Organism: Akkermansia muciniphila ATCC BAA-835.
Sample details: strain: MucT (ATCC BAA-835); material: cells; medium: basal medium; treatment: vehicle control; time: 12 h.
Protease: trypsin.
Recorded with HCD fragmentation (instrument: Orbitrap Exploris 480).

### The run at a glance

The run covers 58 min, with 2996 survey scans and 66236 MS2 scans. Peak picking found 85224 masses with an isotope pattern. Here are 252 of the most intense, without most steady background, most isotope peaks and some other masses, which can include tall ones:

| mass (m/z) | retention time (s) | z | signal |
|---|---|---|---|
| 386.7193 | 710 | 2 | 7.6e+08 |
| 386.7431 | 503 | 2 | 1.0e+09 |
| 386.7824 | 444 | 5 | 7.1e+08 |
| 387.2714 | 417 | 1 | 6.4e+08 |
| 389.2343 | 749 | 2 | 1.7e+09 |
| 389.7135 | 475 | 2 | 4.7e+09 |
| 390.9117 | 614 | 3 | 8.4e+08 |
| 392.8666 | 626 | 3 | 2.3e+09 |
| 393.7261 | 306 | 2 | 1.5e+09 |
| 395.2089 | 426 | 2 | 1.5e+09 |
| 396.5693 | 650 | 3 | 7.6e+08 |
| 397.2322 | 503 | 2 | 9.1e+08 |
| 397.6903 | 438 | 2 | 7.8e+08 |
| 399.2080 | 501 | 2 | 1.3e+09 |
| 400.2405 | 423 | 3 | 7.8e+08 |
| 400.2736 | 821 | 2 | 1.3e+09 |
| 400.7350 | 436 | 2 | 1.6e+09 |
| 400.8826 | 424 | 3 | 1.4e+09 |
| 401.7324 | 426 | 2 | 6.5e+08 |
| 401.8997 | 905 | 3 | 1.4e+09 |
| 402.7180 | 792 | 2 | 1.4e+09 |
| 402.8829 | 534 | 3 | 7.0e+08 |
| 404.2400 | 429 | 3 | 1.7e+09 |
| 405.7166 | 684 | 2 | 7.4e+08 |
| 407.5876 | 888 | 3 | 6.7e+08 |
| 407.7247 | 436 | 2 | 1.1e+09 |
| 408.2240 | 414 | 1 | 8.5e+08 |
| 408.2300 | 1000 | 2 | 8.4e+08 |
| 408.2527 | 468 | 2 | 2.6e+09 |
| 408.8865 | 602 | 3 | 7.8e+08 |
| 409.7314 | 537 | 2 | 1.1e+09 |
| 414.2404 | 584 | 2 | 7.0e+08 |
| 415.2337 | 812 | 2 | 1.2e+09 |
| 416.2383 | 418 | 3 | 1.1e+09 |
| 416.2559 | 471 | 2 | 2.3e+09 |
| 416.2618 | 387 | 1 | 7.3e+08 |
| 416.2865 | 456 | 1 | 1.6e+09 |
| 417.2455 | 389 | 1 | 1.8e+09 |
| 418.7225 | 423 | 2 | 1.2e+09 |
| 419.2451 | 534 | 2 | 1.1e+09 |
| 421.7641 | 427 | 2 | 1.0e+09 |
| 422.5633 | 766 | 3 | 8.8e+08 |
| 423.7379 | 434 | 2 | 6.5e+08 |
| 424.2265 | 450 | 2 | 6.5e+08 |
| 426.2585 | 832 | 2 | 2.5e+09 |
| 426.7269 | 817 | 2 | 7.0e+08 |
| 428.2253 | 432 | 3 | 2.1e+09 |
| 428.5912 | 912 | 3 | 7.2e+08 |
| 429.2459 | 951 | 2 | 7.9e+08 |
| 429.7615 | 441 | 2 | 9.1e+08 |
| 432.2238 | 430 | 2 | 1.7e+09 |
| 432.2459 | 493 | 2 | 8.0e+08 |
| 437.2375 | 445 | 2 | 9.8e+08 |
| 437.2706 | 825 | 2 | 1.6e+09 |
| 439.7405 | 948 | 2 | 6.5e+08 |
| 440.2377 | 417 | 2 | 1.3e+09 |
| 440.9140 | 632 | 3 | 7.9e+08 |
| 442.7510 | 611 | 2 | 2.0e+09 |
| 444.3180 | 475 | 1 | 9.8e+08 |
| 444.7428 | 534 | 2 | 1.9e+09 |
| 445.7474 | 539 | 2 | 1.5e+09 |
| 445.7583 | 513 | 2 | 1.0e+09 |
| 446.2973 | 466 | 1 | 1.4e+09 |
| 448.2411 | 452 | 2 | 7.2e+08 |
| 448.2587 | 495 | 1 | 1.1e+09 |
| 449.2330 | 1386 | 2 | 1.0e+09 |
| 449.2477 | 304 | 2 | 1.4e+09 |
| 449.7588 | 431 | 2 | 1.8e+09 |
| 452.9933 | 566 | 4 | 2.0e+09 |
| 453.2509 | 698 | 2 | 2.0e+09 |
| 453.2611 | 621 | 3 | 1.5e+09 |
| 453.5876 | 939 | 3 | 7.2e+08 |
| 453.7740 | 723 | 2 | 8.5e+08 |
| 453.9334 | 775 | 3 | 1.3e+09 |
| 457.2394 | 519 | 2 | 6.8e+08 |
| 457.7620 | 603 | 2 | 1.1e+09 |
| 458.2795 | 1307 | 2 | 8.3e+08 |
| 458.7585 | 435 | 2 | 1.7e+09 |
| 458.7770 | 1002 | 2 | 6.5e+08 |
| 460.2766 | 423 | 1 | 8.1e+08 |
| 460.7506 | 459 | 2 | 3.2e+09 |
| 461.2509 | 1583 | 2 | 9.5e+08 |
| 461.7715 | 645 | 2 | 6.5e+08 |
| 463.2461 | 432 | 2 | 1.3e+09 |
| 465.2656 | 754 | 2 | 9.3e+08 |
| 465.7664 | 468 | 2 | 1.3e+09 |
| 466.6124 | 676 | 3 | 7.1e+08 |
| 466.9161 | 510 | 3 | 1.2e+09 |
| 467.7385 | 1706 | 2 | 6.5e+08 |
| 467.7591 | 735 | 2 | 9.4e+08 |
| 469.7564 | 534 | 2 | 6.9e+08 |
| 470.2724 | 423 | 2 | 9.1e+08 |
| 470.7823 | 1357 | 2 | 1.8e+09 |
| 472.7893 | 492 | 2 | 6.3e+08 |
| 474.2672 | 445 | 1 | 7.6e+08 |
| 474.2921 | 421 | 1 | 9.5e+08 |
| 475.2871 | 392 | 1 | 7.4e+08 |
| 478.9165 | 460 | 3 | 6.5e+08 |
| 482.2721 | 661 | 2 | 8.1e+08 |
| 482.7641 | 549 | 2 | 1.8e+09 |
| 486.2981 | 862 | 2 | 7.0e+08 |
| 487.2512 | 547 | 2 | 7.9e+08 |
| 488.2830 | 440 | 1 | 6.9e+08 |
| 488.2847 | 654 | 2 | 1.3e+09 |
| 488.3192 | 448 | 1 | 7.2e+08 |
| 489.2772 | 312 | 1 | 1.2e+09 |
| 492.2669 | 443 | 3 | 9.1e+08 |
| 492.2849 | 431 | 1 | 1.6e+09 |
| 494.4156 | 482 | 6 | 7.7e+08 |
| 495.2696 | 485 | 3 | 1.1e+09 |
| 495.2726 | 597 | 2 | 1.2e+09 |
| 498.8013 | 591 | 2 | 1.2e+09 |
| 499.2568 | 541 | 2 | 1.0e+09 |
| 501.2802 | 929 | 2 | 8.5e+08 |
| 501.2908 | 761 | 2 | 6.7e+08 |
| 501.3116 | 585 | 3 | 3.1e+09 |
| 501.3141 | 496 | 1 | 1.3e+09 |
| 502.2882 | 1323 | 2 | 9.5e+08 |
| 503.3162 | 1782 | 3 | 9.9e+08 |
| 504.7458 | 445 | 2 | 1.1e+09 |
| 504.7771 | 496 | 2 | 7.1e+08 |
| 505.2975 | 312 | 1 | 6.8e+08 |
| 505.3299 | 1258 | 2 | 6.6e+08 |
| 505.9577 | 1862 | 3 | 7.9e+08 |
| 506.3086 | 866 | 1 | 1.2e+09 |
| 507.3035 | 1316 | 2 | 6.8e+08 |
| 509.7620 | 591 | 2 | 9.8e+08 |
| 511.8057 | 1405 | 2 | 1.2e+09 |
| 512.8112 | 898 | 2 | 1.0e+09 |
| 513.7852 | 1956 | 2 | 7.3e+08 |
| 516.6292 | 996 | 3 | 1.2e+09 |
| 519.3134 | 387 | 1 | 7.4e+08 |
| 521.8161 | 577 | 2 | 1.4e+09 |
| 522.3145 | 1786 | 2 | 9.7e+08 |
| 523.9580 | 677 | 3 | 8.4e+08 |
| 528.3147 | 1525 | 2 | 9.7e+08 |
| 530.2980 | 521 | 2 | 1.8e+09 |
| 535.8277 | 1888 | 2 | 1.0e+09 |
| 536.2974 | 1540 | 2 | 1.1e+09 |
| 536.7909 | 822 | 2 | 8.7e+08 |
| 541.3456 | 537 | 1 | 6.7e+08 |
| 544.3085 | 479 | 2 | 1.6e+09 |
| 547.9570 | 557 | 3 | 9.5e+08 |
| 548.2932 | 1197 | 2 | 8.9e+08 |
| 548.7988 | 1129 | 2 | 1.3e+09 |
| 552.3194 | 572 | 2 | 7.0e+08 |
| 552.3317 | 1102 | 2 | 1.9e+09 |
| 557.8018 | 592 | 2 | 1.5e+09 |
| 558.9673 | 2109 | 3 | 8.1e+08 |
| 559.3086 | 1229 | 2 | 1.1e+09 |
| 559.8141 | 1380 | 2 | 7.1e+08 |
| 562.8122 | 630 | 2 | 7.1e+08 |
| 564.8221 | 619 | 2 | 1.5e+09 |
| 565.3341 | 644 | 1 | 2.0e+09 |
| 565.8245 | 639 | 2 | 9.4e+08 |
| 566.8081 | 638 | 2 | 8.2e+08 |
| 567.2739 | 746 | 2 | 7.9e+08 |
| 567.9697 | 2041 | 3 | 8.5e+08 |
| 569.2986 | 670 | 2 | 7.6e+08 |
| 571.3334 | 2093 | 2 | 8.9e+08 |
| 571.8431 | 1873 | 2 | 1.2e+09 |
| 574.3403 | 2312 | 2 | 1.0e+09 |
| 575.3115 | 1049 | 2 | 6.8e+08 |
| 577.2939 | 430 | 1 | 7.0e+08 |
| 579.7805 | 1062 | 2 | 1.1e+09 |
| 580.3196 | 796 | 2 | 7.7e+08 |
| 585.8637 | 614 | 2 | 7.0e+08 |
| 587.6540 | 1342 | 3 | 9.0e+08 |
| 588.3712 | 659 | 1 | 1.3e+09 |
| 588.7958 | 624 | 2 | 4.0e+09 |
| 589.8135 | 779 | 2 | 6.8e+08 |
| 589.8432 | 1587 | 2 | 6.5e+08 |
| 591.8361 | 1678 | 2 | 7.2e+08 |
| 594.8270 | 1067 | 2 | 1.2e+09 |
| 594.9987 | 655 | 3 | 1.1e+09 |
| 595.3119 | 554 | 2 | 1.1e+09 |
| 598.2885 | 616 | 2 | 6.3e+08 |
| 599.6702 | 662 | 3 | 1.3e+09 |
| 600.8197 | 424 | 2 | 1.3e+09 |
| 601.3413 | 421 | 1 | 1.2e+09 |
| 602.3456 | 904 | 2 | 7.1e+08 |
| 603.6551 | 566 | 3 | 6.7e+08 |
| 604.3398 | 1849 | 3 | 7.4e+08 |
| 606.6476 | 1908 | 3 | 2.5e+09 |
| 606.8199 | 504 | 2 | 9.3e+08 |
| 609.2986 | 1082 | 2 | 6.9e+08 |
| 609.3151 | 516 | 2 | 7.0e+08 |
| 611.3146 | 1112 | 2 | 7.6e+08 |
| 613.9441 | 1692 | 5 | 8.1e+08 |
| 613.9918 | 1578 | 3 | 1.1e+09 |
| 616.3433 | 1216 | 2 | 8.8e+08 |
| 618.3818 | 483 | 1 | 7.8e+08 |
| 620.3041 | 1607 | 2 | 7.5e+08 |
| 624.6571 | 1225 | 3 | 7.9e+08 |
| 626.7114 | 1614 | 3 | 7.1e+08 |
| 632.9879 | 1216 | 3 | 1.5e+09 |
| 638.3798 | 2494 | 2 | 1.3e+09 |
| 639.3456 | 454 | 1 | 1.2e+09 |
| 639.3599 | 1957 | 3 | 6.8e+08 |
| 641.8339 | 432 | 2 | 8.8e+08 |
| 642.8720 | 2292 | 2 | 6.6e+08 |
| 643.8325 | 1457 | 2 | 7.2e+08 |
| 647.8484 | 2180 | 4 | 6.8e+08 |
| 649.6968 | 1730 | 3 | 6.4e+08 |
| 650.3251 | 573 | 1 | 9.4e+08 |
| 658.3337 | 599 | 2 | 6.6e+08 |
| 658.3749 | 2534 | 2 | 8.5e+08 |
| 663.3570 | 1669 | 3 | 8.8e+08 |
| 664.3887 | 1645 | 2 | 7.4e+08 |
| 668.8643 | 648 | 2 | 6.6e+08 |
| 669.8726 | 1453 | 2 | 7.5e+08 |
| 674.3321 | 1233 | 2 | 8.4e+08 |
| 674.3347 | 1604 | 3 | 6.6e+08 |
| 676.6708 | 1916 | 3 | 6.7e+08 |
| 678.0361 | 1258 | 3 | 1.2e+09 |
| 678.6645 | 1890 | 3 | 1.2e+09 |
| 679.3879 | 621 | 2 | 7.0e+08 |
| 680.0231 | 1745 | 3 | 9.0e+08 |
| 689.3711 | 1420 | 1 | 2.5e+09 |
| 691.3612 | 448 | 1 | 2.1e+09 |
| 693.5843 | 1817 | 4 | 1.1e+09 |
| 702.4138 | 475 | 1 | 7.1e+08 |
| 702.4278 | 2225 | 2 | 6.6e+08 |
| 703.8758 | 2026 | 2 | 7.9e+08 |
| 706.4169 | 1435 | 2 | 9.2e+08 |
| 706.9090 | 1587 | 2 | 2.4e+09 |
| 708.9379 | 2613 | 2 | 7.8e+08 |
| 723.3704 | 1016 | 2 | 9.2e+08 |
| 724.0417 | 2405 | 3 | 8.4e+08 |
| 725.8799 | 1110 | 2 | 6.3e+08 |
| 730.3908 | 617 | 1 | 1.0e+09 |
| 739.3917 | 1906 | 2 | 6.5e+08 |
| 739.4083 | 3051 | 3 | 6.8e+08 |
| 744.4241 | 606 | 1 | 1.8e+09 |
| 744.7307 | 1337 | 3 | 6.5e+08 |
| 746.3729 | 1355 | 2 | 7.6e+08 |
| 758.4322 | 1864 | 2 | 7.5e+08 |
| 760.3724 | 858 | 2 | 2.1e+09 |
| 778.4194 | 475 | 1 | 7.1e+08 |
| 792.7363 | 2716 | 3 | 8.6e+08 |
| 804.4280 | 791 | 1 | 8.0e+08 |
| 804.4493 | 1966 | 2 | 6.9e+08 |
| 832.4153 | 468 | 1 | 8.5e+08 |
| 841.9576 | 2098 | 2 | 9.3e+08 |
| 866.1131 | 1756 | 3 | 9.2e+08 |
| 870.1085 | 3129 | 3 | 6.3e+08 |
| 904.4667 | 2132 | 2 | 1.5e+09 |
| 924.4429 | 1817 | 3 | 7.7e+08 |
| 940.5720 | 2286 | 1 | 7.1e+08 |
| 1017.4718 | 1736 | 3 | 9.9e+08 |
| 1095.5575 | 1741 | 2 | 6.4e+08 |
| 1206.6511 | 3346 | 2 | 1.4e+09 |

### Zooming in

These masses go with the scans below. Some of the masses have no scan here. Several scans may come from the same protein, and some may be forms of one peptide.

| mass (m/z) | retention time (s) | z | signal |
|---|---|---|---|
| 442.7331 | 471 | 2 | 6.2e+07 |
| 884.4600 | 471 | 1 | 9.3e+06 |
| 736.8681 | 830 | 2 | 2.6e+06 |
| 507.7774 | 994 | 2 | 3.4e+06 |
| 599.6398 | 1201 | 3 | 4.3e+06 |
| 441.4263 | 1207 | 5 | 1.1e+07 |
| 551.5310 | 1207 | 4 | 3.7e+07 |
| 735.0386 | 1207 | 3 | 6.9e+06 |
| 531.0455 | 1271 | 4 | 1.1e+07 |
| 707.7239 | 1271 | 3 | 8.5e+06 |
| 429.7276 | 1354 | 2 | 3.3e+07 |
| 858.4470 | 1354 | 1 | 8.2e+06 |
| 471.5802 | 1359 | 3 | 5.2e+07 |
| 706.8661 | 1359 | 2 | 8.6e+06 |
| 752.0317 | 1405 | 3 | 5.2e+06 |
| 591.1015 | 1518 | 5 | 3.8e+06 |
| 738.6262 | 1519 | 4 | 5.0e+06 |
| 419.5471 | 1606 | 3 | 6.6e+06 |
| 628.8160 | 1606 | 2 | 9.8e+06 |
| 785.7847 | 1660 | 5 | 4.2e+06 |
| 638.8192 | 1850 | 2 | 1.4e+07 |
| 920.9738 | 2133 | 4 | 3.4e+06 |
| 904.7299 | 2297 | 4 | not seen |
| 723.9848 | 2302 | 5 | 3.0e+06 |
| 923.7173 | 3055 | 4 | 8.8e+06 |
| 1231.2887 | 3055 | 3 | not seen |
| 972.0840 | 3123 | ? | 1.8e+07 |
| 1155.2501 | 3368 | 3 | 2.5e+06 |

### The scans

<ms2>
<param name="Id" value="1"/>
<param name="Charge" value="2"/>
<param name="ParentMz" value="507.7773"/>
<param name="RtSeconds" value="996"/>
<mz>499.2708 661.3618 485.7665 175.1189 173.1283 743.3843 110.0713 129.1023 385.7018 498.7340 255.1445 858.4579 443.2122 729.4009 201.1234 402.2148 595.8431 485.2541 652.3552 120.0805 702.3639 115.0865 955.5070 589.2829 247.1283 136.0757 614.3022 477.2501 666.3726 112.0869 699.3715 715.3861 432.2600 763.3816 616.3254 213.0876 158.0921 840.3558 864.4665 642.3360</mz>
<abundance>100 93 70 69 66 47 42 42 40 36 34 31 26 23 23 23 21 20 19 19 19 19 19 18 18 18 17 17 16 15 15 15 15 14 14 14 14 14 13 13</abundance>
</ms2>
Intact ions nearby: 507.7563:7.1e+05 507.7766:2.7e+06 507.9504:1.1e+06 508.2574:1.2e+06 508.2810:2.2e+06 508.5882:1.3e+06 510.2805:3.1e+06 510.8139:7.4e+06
Assignment: RELGWTPR
Assignment confidence: very high
Ions assigned: 175.1189 [y1], 616.3254 [y5], 729.4009 [y6], 858.4579 [y7], 642.3360 [b5], 743.3843 [b6], 158.0921 [y1-NH3], 255.1445 [y2-NH3], 715.3861 [a6], 499.2708 [p-NH3 2+], 112.0869 [Imm-R-NH3]

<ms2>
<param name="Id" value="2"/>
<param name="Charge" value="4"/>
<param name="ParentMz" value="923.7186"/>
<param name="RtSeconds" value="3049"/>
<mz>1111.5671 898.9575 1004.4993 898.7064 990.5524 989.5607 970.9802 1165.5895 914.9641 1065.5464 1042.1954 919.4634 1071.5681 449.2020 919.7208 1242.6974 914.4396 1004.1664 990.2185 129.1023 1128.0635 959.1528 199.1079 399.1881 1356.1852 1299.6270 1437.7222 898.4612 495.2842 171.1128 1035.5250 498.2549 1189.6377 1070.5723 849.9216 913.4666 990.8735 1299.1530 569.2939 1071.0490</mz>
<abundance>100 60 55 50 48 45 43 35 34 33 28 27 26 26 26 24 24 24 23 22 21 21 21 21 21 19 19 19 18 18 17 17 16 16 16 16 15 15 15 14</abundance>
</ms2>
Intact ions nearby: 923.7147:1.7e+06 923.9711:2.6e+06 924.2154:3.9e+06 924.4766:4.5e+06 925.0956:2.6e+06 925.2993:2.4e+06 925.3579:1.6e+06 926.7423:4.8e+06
Assignment: TPEAVALHYIDNLDAKLEMFRGAYETSEALAPR
Assignment confidence: high
Ions assigned: 849.9216 [y15 2+], 914.4396 [y16 2+], 970.9802 [y17 2+], 1128.0635 [y20 2+], 1299.1530 [y23 2+], 1004.1664 [y26 3+], 1065.5464 [y28 3+], 898.4612 [y32 4+], 199.1079 [b2], 399.1881 [b4], 498.2549 [b5], 569.2939 [b6], 1437.7222 [b13], 171.1128 [a2], 919.4634 [p-NH3 4+], 898.7064 [y32 4+ 13C], 898.9575 [y32 4+ 13C2], 919.7208 [p-NH3 4+ 13C], 1004.4993 [y26 3+ 13C]

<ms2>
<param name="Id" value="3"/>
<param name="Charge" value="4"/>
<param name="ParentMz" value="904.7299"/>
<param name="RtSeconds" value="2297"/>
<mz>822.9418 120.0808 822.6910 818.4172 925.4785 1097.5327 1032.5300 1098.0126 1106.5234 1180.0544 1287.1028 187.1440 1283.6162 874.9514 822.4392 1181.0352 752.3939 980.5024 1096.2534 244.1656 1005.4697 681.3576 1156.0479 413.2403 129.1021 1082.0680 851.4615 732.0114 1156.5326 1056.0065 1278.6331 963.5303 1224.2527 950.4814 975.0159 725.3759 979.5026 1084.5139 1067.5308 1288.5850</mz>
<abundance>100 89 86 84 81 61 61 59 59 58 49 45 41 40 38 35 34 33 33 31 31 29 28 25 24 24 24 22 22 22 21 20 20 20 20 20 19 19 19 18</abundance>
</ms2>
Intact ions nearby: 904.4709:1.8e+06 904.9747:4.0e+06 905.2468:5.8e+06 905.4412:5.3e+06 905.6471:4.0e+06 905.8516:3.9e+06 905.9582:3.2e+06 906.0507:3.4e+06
Assignment: TLDPPSPDVRMHLLHLIASHHGELAFGSPVFPK
Assignment confidence: low
Ions assigned: 244.1656 [y2], 1096.2534 [y30 3+], 822.4392 [y30 4+], 129.1021 [y1-H2O], 187.1440 [a2], 120.0808 [Imm-F], 822.6910 [y30 4+ 13C], 822.9418 [y30 4+ 13C2]
Apparently also in the isolation window: LAINRYYAGDNSERQEETTFVDVTLWNRQAEVAGNYLSK [z=5] - 681.3576 [y6], 752.3939 [y7], 851.4615 [y8], 980.5024 [y9]

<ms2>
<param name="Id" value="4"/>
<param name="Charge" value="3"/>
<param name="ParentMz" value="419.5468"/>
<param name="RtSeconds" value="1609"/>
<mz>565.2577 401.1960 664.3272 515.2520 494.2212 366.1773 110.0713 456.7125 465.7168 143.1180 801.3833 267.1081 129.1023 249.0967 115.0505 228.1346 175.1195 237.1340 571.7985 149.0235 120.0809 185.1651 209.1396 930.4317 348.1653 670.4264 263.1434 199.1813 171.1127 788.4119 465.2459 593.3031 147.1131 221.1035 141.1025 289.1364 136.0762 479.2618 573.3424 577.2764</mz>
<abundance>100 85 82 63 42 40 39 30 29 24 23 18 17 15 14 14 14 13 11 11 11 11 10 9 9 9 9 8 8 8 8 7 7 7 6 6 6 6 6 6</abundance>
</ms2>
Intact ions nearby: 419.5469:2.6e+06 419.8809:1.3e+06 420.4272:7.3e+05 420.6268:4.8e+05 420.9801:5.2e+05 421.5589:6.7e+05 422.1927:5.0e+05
Assignment: GGLVEHVAGMMR
Assignment confidence: very high
Ions assigned: 175.1195 [y1], 494.2212 [y4], 565.2577 [y5], 664.3272 [y6], 801.3833 [y7], 401.1960 [y7 2+], 930.4317 [y8], 465.7168 [y8 2+], 515.2520 [y9 2+], 571.7985 [y10 2+], 115.0505 [b2], 228.1346 [b3], 593.3031 [b6], 289.1364 [y2-NH3], 456.7125 [y8-H2O 2+], 143.1180 [int. GL-CO], 171.1127 [int. GL], 209.1396 [int. HV-CO], 237.1340 [int. HV], 249.0967 [int. EH-H2O], 267.1081 [int. EH], 348.1653 [int. VEH-H2O], 366.1773 [int. VEH], 465.2459 [int. VEHV], 479.2618 [int. LVEH], 110.0713 [Imm-H]

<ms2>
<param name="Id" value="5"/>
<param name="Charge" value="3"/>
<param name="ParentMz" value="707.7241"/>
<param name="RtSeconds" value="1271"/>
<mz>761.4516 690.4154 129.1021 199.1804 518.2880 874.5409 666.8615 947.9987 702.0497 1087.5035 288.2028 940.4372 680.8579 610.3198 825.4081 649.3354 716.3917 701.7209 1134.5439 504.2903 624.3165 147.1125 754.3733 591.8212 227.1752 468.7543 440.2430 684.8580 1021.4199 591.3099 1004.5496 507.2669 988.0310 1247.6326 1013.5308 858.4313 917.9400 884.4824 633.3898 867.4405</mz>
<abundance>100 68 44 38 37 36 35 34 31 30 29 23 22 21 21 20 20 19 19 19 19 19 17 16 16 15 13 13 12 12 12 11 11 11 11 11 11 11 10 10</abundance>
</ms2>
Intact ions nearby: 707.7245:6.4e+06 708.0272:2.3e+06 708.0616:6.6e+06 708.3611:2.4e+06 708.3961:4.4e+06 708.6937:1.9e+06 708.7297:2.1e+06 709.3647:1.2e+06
Assignment: LLDEREKESFLAGSGTLKK
Assignment confidence: very high
Ions assigned: 147.1125 [y1], 633.3898 [y6], 690.4154 [y7], 761.4516 [y8], 874.5409 [y9], 947.9987 [y17 2+], 1004.5496 [y18 2+], 227.1752 [b2], 884.4824 [b7], 1013.5308 [b8], 507.2669 [b8 2+], 1247.6326 [b10], 624.3165 [b10 2+], 680.8579 [b11 2+], 867.4405 [b16 2+], 988.0310 [b18 2+], 129.1021 [y1-H2O], 610.3198 [b5-NH3], 858.4313 [b16-H2O 2+], 199.1804 [a2], 701.7209 [p-H2O 3+], 702.0497 [p-NH3 3+]
Apparently also in the isolation window: IRKTHNEGVFDAYTSDIR [z=3] - 288.2028 [y2], 591.3099 [y5], 754.3733 [y6], 825.4081 [y7], 940.4372 [y8], 1087.5035 [y9]

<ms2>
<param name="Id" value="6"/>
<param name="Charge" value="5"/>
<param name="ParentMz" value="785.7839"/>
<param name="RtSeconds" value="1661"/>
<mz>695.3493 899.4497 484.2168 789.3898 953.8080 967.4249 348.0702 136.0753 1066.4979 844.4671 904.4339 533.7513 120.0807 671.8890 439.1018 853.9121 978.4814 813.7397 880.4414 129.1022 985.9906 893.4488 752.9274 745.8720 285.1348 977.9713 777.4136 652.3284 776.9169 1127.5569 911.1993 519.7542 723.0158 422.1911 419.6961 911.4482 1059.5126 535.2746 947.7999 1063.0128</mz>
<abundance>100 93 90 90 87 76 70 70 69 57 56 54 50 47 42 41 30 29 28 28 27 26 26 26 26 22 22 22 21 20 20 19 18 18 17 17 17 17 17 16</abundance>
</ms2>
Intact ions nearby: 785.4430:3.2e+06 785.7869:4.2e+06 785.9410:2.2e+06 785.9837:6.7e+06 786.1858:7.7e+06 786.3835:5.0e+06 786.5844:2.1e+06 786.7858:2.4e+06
Assignment: FHHISTDEVYGSLGKEGLFTESTPYRPHSPYSASK
Assignment confidence: very high
Ions assigned: 652.3284 [y6], 695.3493 [y12 2+], 745.8720 [y13 2+], 789.3898 [y14 2+], 853.9121 [y15 2+], 904.4339 [y16 2+], 977.9713 [y17 2+], 1063.0128 [y19 2+], 1127.5569 [y20 2+], 813.7397 [y22 3+], 880.4414 [y24 3+], 899.4497 [y25 3+], 953.8080 [y26 3+], 285.1348 [b2], 422.1911 [b3], 535.2746 [b4], 419.6961 [b7 2+], 967.4249 [b8], 484.2168 [b8 2+], 1066.4979 [b9], 533.7513 [b9 2+], 985.9906 [b18 2+], 1059.5126 [b19 2+], 129.1022 [y1-H2O], 120.0807 [Imm-F], 136.0753 [Imm-Y], 978.4814 [y17 2+ 13C]

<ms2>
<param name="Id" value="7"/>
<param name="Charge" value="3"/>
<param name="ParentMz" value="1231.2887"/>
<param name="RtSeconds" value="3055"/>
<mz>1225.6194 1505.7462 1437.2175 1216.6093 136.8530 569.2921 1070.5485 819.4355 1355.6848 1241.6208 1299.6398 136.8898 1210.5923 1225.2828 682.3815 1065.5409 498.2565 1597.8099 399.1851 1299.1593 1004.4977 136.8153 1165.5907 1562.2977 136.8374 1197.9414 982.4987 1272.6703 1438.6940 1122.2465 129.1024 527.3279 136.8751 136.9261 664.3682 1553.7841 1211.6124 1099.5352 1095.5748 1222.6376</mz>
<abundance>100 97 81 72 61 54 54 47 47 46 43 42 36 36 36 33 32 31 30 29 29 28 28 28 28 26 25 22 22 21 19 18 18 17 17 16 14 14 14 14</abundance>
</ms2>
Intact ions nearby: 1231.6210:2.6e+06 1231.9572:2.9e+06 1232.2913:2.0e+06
Same neutral mass as scan 2, at another charge and at about the same time. Recurring here: that scan's b4, b5, b6 and y23 2+.
Assignment: TPEAVALHYIDNLDAKLEMFRGAYETSEALAPR
Assignment confidence: high
Ions assigned: 527.3279 [y5], 1070.5485 [y19 2+], 1241.6208 [y22 2+], 1299.1593 [y23 2+], 1355.6848 [y24 2+], 1437.2175 [y25 2+], 1505.7462 [y26 2+], 1562.2977 [y27 2+], 1597.8099 [y28 2+], 1122.2465 [y30 3+], 399.1851 [b4], 498.2565 [b5], 569.2921 [b6], 682.3815 [b7], 819.4355 [b8], 982.4987 [b9], 1095.5748 [b10], 1210.5923 [b11], 1553.7841 [y27-NH3 2+], 664.3682 [b7-H2O], 1225.2828 [p-H2O 3+], 1225.6194 [p-NH3 3+]

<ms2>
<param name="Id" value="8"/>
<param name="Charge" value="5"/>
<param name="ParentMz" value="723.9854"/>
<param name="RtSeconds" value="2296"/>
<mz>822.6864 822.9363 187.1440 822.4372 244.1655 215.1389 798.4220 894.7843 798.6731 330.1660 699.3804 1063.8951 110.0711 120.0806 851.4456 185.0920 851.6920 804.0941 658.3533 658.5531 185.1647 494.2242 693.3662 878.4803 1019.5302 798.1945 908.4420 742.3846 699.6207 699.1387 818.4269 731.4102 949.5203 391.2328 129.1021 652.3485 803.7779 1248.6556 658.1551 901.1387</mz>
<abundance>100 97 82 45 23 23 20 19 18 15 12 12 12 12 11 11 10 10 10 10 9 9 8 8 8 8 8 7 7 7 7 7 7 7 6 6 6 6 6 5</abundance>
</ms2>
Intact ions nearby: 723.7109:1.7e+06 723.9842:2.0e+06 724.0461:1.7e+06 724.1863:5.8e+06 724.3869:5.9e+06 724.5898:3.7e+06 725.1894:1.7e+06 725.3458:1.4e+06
Assignment: TLDPPSPDVRMHLLHLIASHHGELAFGSPVFPK
Assignment confidence: high
Ions assigned: 244.1655 [y2], 391.2328 [y3], 731.4102 [y7], 878.4803 [y8], 949.5203 [y9], 1248.6556 [y12], 693.3662 [y13 2+], 1063.8951 [y29 3+], 658.1551 [y30 5+], 215.1389 [b2], 330.1660 [b3], 129.1021 [y1-H2O], 187.1440 [a2], 494.2242 [int. PPSPD], 110.0711 [Imm-H], 120.0806 [Imm-F], 658.3533 [y30 5+ 13C], 658.5531 [y30 5+ 13C2]

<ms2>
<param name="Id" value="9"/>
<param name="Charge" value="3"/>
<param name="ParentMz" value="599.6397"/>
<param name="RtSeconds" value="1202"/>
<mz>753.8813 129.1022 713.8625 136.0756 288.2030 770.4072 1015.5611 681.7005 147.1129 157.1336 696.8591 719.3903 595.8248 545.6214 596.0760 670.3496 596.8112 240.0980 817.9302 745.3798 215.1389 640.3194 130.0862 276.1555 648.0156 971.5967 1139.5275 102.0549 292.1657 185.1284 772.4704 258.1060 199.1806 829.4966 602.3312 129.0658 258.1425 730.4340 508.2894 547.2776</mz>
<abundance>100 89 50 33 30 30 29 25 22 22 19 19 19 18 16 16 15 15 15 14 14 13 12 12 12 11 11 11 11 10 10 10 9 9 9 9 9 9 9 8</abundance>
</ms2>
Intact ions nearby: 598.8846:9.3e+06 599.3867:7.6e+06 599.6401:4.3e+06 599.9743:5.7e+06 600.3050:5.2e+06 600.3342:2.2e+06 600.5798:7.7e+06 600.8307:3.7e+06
Assignment: EQISFVQDRPGHDLR
Assignment confidence: high
Ions assigned: 288.2030 [y2], 547.2776 [y9 2+], 596.8112 [y10 2+], 670.3496 [y11 2+], 713.8625 [y12 2+], 770.4072 [y13 2+], 258.1060 [b2], 240.0980 [b2-H2O], 102.0549 [a1]

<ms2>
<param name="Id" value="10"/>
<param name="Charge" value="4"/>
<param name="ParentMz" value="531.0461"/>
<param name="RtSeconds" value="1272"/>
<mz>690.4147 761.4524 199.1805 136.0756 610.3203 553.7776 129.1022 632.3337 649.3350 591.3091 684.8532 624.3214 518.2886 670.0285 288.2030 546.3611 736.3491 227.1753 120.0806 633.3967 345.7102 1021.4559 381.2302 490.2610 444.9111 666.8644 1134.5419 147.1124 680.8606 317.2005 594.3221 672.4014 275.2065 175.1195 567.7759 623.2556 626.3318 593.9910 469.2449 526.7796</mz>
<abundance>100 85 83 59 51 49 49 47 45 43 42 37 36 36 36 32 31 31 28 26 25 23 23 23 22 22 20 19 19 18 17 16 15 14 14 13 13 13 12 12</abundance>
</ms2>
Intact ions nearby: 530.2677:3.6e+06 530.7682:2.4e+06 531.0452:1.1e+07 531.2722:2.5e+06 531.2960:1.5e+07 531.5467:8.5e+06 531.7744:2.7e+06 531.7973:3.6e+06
Same neutral mass as scan 5, at another charge and at about the same time. Shared peaks include that scan's b2, b10 2+, b11 2+, y1, y6, y7 and y8.
Assignment: LLDEREKESFLAGSGTLKK
Assignment confidence: very high
Ions assigned: 147.1124 [y1], 275.2065 [y2], 546.3611 [y5], 633.3967 [y6], 317.2005 [y6 2+], 690.4147 [y7], 345.7102 [y7 2+], 761.4524 [y8], 381.2302 [y8 2+], 593.9910 [y16 3+], 632.3337 [y17 3+], 670.0285 [y18 3+], 227.1753 [b2], 624.3214 [b10 2+], 680.8606 [b11 2+], 129.1022 [y1-H2O], 672.4014 [y7-H2O], 610.3203 [b5-NH3], 199.1805 [a2], 120.0806 [Imm-F], 594.3221 [y16 3+ 13C]

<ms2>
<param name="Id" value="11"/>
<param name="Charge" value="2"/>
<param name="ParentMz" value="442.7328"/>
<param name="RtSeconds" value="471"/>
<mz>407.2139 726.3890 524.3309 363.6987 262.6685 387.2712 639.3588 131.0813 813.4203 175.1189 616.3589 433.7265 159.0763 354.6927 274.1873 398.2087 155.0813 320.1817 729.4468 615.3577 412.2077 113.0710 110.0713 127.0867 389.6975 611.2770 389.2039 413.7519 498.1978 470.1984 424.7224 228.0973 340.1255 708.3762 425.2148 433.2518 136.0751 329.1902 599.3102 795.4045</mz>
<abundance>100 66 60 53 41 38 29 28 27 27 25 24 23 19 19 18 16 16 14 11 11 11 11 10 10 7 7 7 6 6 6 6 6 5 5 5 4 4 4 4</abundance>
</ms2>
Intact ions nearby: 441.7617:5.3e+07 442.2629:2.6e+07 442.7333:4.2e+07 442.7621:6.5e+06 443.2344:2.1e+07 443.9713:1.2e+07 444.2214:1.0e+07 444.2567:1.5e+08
Assignment: ASSDHLVR
Assignment confidence: very high
Ions assigned: 175.1189 [y1], 274.1873 [y2], 387.2712 [y3], 524.3309 [y4], 262.6685 [y4 2+], 639.3588 [y5], 320.1817 [y5 2+], 726.3890 [y6], 363.6987 [y6 2+], 813.4203 [y7], 407.2139 [y7 2+], 159.0763 [b2], 498.1978 [b5], 611.2770 [b6], 708.3762 [y6-H2O], 354.6927 [y6-H2O 2+], 795.4045 [y7-H2O], 398.2087 [y7-H2O 2+], 228.0973 [b3-H2O], 131.0813 [a2], 470.1984 [a5], 433.7265 [p-H2O 2+], 340.1255 [int. SDH], 110.0713 [Imm-H]

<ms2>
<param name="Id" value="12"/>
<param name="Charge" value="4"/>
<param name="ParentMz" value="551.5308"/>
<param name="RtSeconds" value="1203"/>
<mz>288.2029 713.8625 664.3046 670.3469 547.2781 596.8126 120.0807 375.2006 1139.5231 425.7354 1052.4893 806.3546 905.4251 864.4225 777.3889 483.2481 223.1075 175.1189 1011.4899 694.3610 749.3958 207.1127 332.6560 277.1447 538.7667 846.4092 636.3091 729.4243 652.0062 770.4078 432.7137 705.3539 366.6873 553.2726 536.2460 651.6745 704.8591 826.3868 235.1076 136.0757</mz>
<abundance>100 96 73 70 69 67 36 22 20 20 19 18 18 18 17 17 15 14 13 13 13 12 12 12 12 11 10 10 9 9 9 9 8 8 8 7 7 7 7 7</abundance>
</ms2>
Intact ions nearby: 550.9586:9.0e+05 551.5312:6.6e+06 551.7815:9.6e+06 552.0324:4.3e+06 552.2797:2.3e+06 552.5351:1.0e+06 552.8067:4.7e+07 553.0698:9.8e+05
Relative to scan 9, the neutral mass is about 406.20 Da heavier. Shared peaks include that scan's y2, y9 2+, y10 2+, y11 2+, y12 2+ and y13 2+. Moved by the same mass: that scan's b2 to 664.3046 (b5 here).
Assignment: SYREQISFVQDRPGHDLR
Assignment confidence: very high
Ions assigned: 175.1189 [y1], 288.2029 [y2], 694.3610 [y6], 425.7354 [y7 2+], 483.2481 [y8 2+], 547.2781 [y9 2+], 596.8126 [y10 2+], 670.3469 [y11 2+], 713.8625 [y12 2+], 770.4078 [y13 2+], 651.6745 [y16 3+], 536.2460 [b4], 664.3046 [b5], 332.6560 [b5 2+], 777.3889 [b6], 864.4225 [b7], 432.7137 [b7 2+], 1011.4899 [b8], 538.7667 [y9-NH3 2+], 704.8591 [y12-H2O 2+], 705.3539 [y12-NH3 2+], 846.4092 [b7-H2O], 223.1075 [a2], 636.3091 [a5], 749.3958 [a6], 207.1127 [int. SF-CO], 235.1076 [int. SF], 375.2006 [int. FVQ], 120.0807 [Imm-F], 136.0757 [Imm-Y], 652.0062 [y16 3+ 13C]

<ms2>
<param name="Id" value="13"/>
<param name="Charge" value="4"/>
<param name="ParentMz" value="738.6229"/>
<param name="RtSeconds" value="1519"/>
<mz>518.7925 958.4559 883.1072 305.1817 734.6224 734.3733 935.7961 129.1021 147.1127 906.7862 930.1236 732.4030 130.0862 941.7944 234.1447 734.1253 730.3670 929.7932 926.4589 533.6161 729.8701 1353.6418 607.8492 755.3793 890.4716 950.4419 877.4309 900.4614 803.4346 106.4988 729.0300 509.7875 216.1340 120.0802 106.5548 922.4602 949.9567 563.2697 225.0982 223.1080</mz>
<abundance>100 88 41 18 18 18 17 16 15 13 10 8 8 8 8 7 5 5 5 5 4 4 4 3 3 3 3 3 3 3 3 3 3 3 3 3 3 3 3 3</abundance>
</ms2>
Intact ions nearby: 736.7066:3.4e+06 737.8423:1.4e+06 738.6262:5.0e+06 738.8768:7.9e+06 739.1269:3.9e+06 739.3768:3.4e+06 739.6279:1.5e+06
Assignment: SYREQISFVQDRPGHDLRYAIDASK
Assignment confidence: high
Ions assigned: 147.1127 [y1], 234.1447 [y2], 305.1817 [y3], 518.7925 [y9 2+], 533.6161 [y14 3+], 1353.6418 [b11], 755.3793 [b12 2+], 958.4559 [b16 2+], 729.0300 [b18 3+], 883.1072 [b22 3+], 906.7862 [b23 3+], 935.7961 [b24 3+], 129.1021 [y1-H2O], 130.0862 [y1-NH3], 216.1340 [y2-H2O], 509.7875 [y9-H2O 2+], 223.1080 [a2], 734.1253 [p-H2O 4+], 734.3733 [p-NH3 4+], 120.0802 [Imm-F], 734.6224 [p-NH3 4+ 13C]

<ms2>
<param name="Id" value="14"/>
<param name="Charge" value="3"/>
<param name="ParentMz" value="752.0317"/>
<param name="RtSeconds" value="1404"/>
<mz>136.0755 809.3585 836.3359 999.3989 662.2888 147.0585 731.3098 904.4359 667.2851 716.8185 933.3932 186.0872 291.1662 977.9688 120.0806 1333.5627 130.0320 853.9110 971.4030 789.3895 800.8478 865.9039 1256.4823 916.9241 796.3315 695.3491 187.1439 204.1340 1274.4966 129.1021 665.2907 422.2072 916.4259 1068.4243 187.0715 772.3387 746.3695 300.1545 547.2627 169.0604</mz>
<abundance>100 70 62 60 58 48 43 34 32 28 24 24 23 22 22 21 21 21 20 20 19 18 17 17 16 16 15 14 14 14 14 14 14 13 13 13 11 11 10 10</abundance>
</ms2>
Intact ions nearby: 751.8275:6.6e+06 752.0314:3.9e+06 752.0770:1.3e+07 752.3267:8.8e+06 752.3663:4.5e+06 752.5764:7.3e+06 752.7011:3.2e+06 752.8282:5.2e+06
Compared with scan 6, this peptide measures about 1670.81 Da lighter. The peaks in common include scan 6's y12 2+, y14 2+, y15 2+, y16 2+ and y17 2+.
Assignment: EGLFTESTPYRPHSPYSASK
Assignment confidence: high
Ions assigned: 695.3491 [y12 2+], 789.3895 [y14 2+], 853.9110 [y15 2+], 904.4359 [y16 2+], 977.9688 [y17 2+], 187.0715 [b2], 300.1545 [b3], 129.1021 [y1-H2O], 169.0604 [b2-H2O], 120.0806 [Imm-F], 136.0755 [Imm-Y]

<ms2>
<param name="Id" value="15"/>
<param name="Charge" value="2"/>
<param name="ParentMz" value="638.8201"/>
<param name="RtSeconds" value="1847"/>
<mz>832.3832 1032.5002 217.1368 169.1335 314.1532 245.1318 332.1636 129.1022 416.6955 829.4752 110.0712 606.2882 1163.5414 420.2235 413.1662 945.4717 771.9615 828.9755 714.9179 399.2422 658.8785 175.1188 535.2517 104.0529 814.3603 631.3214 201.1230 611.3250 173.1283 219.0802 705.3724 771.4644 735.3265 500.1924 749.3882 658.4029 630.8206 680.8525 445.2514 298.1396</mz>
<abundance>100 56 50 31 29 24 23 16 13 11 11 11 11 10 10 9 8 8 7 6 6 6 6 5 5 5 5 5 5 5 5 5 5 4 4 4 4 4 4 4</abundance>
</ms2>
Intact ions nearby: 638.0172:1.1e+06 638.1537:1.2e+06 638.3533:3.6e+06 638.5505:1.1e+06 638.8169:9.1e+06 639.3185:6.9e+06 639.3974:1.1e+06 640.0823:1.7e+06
Assignment: IMSLPEADSWK
Assignment confidence: high
Ions assigned: 420.2235 [y3], 535.2517 [y4], 606.2882 [y5], 735.3265 [y6], 832.3832 [y7], 416.6955 [y7 2+], 945.4717 [y8], 1032.5002 [y9], 1163.5414 [y10], 245.1318 [b2], 332.1636 [b3], 445.2514 [b4], 129.1022 [y1-H2O], 314.1532 [b3-H2O], 217.1368 [a2], 173.1283 [int. SL-CO], 201.1230 [int. SL], 219.0802 [int. MS], 298.1396 [int. PEA], 413.1662 [int. PEAD], 104.0529 [Imm-M]

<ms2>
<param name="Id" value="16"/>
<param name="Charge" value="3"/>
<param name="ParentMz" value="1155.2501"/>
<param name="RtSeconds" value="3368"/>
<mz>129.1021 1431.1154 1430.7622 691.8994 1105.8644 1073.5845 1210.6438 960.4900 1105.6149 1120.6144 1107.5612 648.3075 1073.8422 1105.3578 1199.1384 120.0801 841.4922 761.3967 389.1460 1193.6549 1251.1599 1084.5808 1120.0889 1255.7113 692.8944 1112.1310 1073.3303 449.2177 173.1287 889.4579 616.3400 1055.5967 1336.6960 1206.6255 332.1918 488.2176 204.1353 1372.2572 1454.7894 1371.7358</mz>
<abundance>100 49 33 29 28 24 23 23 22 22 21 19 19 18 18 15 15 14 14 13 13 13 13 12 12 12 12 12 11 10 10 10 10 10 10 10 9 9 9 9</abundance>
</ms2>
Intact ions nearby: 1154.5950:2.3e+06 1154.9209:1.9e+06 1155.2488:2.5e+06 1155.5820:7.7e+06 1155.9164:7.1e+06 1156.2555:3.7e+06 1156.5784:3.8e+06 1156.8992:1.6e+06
Assignment: MEQVSLMELGKLAAEGQLEAEVFAQIAQCAQK
Assignment confidence: low
Lower-ranked matches: MEQVSLMELGKLAAEGQIEAEVFAQIAQCAQK - low
Ions assigned for the leading candidate: 449.2177 [y4], 648.3075 [y6], 761.3967 [y7], 889.4579 [y8], 960.4900 [y9], 1107.5612 [y10], 1206.6255 [y11], 389.1460 [b3], 488.2176 [b4], 129.1021 [y1-H2O], 120.0801 [Imm-F]

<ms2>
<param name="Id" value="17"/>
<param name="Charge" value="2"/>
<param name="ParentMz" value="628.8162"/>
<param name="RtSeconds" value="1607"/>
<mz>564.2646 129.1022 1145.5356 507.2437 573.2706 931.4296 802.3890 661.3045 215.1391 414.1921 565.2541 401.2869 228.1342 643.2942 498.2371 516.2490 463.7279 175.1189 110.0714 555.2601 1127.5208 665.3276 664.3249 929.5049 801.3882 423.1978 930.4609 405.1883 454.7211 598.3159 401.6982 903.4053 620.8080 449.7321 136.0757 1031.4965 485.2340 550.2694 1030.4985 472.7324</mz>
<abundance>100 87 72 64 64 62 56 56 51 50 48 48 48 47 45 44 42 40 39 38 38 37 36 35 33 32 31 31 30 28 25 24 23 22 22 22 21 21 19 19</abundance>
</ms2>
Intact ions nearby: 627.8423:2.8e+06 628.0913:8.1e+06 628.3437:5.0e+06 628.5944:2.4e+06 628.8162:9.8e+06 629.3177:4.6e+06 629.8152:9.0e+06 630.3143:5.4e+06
Same neutral mass as scan 4, at another charge and at about the same time. Shared peaks include scan 4's b3, y1, y5, y6 and y7.
Assignment: GGLVEHVAGMMR
Assignment confidence: high
Ions assigned: 175.1189 [y1], 565.2541 [y5], 664.3249 [y6], 801.3882 [y7], 228.1342 [b3], 110.0714 [Imm-H]

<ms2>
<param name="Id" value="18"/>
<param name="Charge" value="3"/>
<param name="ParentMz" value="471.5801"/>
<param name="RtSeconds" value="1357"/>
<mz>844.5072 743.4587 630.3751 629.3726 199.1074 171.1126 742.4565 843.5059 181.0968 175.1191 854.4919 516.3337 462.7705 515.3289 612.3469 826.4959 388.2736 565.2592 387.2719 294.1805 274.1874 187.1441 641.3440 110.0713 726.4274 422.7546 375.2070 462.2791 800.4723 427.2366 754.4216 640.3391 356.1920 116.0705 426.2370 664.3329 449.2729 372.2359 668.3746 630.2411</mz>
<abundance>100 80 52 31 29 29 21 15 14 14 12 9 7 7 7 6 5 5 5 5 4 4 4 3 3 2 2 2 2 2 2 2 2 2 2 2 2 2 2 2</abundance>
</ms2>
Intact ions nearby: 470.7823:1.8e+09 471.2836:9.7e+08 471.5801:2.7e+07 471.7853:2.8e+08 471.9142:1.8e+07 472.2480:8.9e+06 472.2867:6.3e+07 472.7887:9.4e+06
Against scan 4, the neutral mass is about 156.10 Da heavier. Recurring here: scan 4's y1, y5 and y6.
Assignment: RGGLVEHVAGMMR
Assignment confidence: high
Ions assigned: 175.1191 [y1], 565.2592 [y5], 664.3329 [y6], 612.3469 [b6], 375.2070 [b7 2+], 110.0713 [Imm-H]
Apparently also in the isolation window: PTINQLVR [z=2] - 199.1074 [b2], 274.1874 [y2], 387.2719 [y3], 426.2370 [b4], 515.3289 [y4], 629.3726 [y5], 742.4565 [y6], 843.5059 [y7]

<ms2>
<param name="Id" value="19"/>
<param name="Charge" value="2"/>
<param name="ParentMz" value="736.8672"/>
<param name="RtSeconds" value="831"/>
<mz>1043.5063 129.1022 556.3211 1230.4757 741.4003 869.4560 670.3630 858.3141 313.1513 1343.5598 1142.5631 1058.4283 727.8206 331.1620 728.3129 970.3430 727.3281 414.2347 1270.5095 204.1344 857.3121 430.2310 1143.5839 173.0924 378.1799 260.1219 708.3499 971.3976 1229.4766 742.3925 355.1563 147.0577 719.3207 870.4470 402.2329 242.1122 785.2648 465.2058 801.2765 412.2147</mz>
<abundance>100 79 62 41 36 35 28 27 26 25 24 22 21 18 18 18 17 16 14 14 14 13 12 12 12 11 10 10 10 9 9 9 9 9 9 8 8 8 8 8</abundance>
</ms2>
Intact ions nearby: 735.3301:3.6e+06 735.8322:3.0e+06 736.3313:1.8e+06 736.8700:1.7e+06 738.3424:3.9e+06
Assignment: TASAVC[+71.0371]QANPGLNR
Assignment confidence: high
Ions assigned: 556.3211 [y5], 670.3630 [y6], 741.4003 [y7], 869.4560 [y8], 1043.5063 [y9], 173.0924 [b2], 260.1219 [b3], 331.1620 [b4], 430.2310 [b5], 242.1122 [b3-H2O], 313.1513 [b4-H2O], 412.2147 [b5-H2O], 402.2329 [a5]

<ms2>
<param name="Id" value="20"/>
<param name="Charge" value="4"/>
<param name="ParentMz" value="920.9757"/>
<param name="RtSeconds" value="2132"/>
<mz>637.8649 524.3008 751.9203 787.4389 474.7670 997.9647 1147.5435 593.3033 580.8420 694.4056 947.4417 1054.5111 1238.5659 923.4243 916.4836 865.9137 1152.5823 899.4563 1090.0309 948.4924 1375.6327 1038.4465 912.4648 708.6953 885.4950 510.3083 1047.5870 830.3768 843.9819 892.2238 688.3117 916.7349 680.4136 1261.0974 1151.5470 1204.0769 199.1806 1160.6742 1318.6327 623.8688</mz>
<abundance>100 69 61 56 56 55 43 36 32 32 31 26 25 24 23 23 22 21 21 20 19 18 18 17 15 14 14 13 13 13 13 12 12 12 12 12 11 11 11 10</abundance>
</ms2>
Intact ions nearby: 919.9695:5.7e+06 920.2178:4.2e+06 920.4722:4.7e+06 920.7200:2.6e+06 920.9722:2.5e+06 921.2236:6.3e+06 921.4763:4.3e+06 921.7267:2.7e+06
Assignment: LLLERGHEVLNIDALTYAGNIHSLDGSADSPAYR
Assignment confidence: very high
Ions assigned: 593.3033 [y5], 923.4243 [y9], 1038.4465 [y10], 1151.5470 [y11], 1238.5659 [y12], 1375.6327 [y13], 688.3117 [y13 2+], 830.3768 [y16 2+], 865.9137 [y17 2+], 947.4417 [y18 2+], 997.9647 [y19 2+], 1054.5111 [y20 2+], 1090.0309 [y21 2+], 1147.5435 [y22 2+], 1204.0769 [y23 2+], 1261.0974 [y24 2+], 474.7670 [b8 2+], 1047.5870 [b9], 524.3008 [b9 2+], 1160.6742 [b10], 580.8420 [b10 2+], 637.8649 [b11 2+], 694.4056 [b12 2+], 751.9203 [b13 2+], 787.4389 [b14 2+], 843.9819 [b15 2+], 885.4950 [b16-H2O 2+], 199.1806 [a2], 916.4836 [p-H2O 4+], 916.7349 [p-H2O 4+ 13C]

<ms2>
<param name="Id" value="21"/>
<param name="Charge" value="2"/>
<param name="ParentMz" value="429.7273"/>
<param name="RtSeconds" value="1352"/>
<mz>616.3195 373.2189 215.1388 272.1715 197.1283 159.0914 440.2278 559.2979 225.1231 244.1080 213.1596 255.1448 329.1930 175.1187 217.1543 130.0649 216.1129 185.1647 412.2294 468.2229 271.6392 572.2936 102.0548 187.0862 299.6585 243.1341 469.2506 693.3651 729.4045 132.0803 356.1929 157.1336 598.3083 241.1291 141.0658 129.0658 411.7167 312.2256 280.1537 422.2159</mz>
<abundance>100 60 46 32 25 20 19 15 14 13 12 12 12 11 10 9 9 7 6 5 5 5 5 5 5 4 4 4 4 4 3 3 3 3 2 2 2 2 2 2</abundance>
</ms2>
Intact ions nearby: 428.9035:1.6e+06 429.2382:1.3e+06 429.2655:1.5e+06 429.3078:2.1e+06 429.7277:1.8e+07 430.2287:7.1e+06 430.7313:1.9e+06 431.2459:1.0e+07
Relative to scan 1, the neutral mass is about 156.10 Da lighter. Recurring here: that scan's y1, y5 and y6.
Assignment: ELGWTPR
Assignment confidence: very high
Ions assigned: 175.1187 [y1], 272.1715 [y2], 373.2189 [y3], 559.2979 [y4], 280.1537 [y4 2+], 616.3195 [y5], 729.4045 [y6], 243.1341 [b2], 255.1448 [y2-NH3], 356.1929 [y3-NH3], 271.6392 [y4-NH3 2+], 598.3083 [y5-H2O], 299.6585 [y5-H2O 2+], 225.1231 [b2-H2O], 468.2229 [b4-H2O], 102.0548 [a1], 215.1388 [a2], 216.1129 [int. GW-CO], 244.1080 [int. GW], 159.0914 [Imm-W]

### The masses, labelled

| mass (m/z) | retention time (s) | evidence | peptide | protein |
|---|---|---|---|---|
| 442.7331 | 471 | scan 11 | ASSDHLVR | dTDP-glucose 4,6-dehydratase (B2UMA4) |
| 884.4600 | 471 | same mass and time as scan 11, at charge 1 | ASSDHLVR | dTDP-glucose 4,6-dehydratase (B2UMA4) |
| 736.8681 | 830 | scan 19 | TASAVC[+71.0371]QANPGLNR | Metal dependent phosphohydrolase (B2UQE5) |
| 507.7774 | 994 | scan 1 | RELGWTPR | dTDP-glucose 4,6-dehydratase (B2UMA4) |
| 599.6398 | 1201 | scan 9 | EQISFVQDRPGHDLR | dTDP-glucose 4,6-dehydratase (B2UMA4) |
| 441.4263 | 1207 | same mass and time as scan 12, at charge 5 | SYREQISFVQDRPGHDLR | dTDP-glucose 4,6-dehydratase (B2UMA4) |
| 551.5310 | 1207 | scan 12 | SYREQISFVQDRPGHDLR | dTDP-glucose 4,6-dehydratase (B2UMA4) |
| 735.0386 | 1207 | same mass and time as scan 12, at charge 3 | SYREQISFVQDRPGHDLR | dTDP-glucose 4,6-dehydratase (B2UMA4) |
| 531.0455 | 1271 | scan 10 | LLDEREKESFLAGSGTLKK | Metal dependent phosphohydrolase (B2UQE5) |
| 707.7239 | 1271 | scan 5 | LLDEREKESFLAGSGTLKK | Metal dependent phosphohydrolase (B2UQE5) |
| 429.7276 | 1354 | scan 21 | ELGWTPR | dTDP-glucose 4,6-dehydratase (B2UMA4) |
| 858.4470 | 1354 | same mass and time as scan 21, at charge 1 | ELGWTPR | dTDP-glucose 4,6-dehydratase (B2UMA4) |
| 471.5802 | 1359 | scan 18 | RGGLVEHVAGMMR | Metal dependent phosphohydrolase (B2UQE5) |
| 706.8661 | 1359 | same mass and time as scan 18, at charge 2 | RGGLVEHVAGMMR | Metal dependent phosphohydrolase (B2UQE5) |
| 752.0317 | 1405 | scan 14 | EGLFTESTPYRPHSPYSASK | dTDP-glucose 4,6-dehydratase (B2UMA4) |
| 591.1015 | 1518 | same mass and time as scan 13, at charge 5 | SYREQISFVQDRPGHDLRYAIDASK | dTDP-glucose 4,6-dehydratase (B2UMA4) |
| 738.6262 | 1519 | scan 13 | SYREQISFVQDRPGHDLRYAIDASK | dTDP-glucose 4,6-dehydratase (B2UMA4) |
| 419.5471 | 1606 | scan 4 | GGLVEHVAGMMR | Metal dependent phosphohydrolase (B2UQE5) |
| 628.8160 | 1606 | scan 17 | GGLVEHVAGMMR | Metal dependent phosphohydrolase (B2UQE5) |
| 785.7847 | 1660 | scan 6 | FHHISTDEVYGSLGKEGLFTESTPYRPHSPYSASK | dTDP-glucose 4,6-dehydratase (B2UMA4) |
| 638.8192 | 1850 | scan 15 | IMSLPEADSWK | Metal dependent phosphohydrolase (B2UQE5) |
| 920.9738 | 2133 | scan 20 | LLLERGHEVLNIDALTYAGNIHSLDGSADSPAYR | dTDP-glucose 4,6-dehydratase (B2UMA4) |
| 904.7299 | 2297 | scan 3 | TLDPPSPDVRMHLLHLIASHHGELAFGSPVFPK (only a guess) | Metal dependent phosphohydrolase (B2UQE5), if the peptide is right |
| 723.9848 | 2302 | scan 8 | TLDPPSPDVRMHLLHLIASHHGELAFGSPVFPK | Metal dependent phosphohydrolase (B2UQE5) |
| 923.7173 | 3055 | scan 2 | TPEAVALHYIDNLDAKLEMFRGAYETSEALAPR | Metal dependent phosphohydrolase (B2UQE5) |
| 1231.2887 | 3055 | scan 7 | TPEAVALHYIDNLDAKLEMFRGAYETSEALAPR | Metal dependent phosphohydrolase (B2UQE5) |
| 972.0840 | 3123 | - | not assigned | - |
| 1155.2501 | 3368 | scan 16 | MEQVSLMELGKLAAEGQLEAEVFAQIAQCAQK (I or L uncertain) | Metal dependent phosphohydrolase (B2UQE5) |

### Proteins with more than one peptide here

- Scans 1, 6, 9, 11, 12, 13, 14, 20 and 21: 9 peptides of dTDP-glucose 4,6-dehydratase (Amuc_0209, B2UMA4). These scans cover residues 19-52, 127-169, 278-302 and 305-312 of its 350 residues.
- Scans 2, 4, 5, 7, 8, 10, 15, 16, 17, 18 and 19: 8 peptides of Metal dependent phosphohydrolase (Amuc_0847, B2UQE5). These scans cover residues 4-35, 100-118, 168-194 and 247-323 of its 354 residues. Scan 3 may belong here too.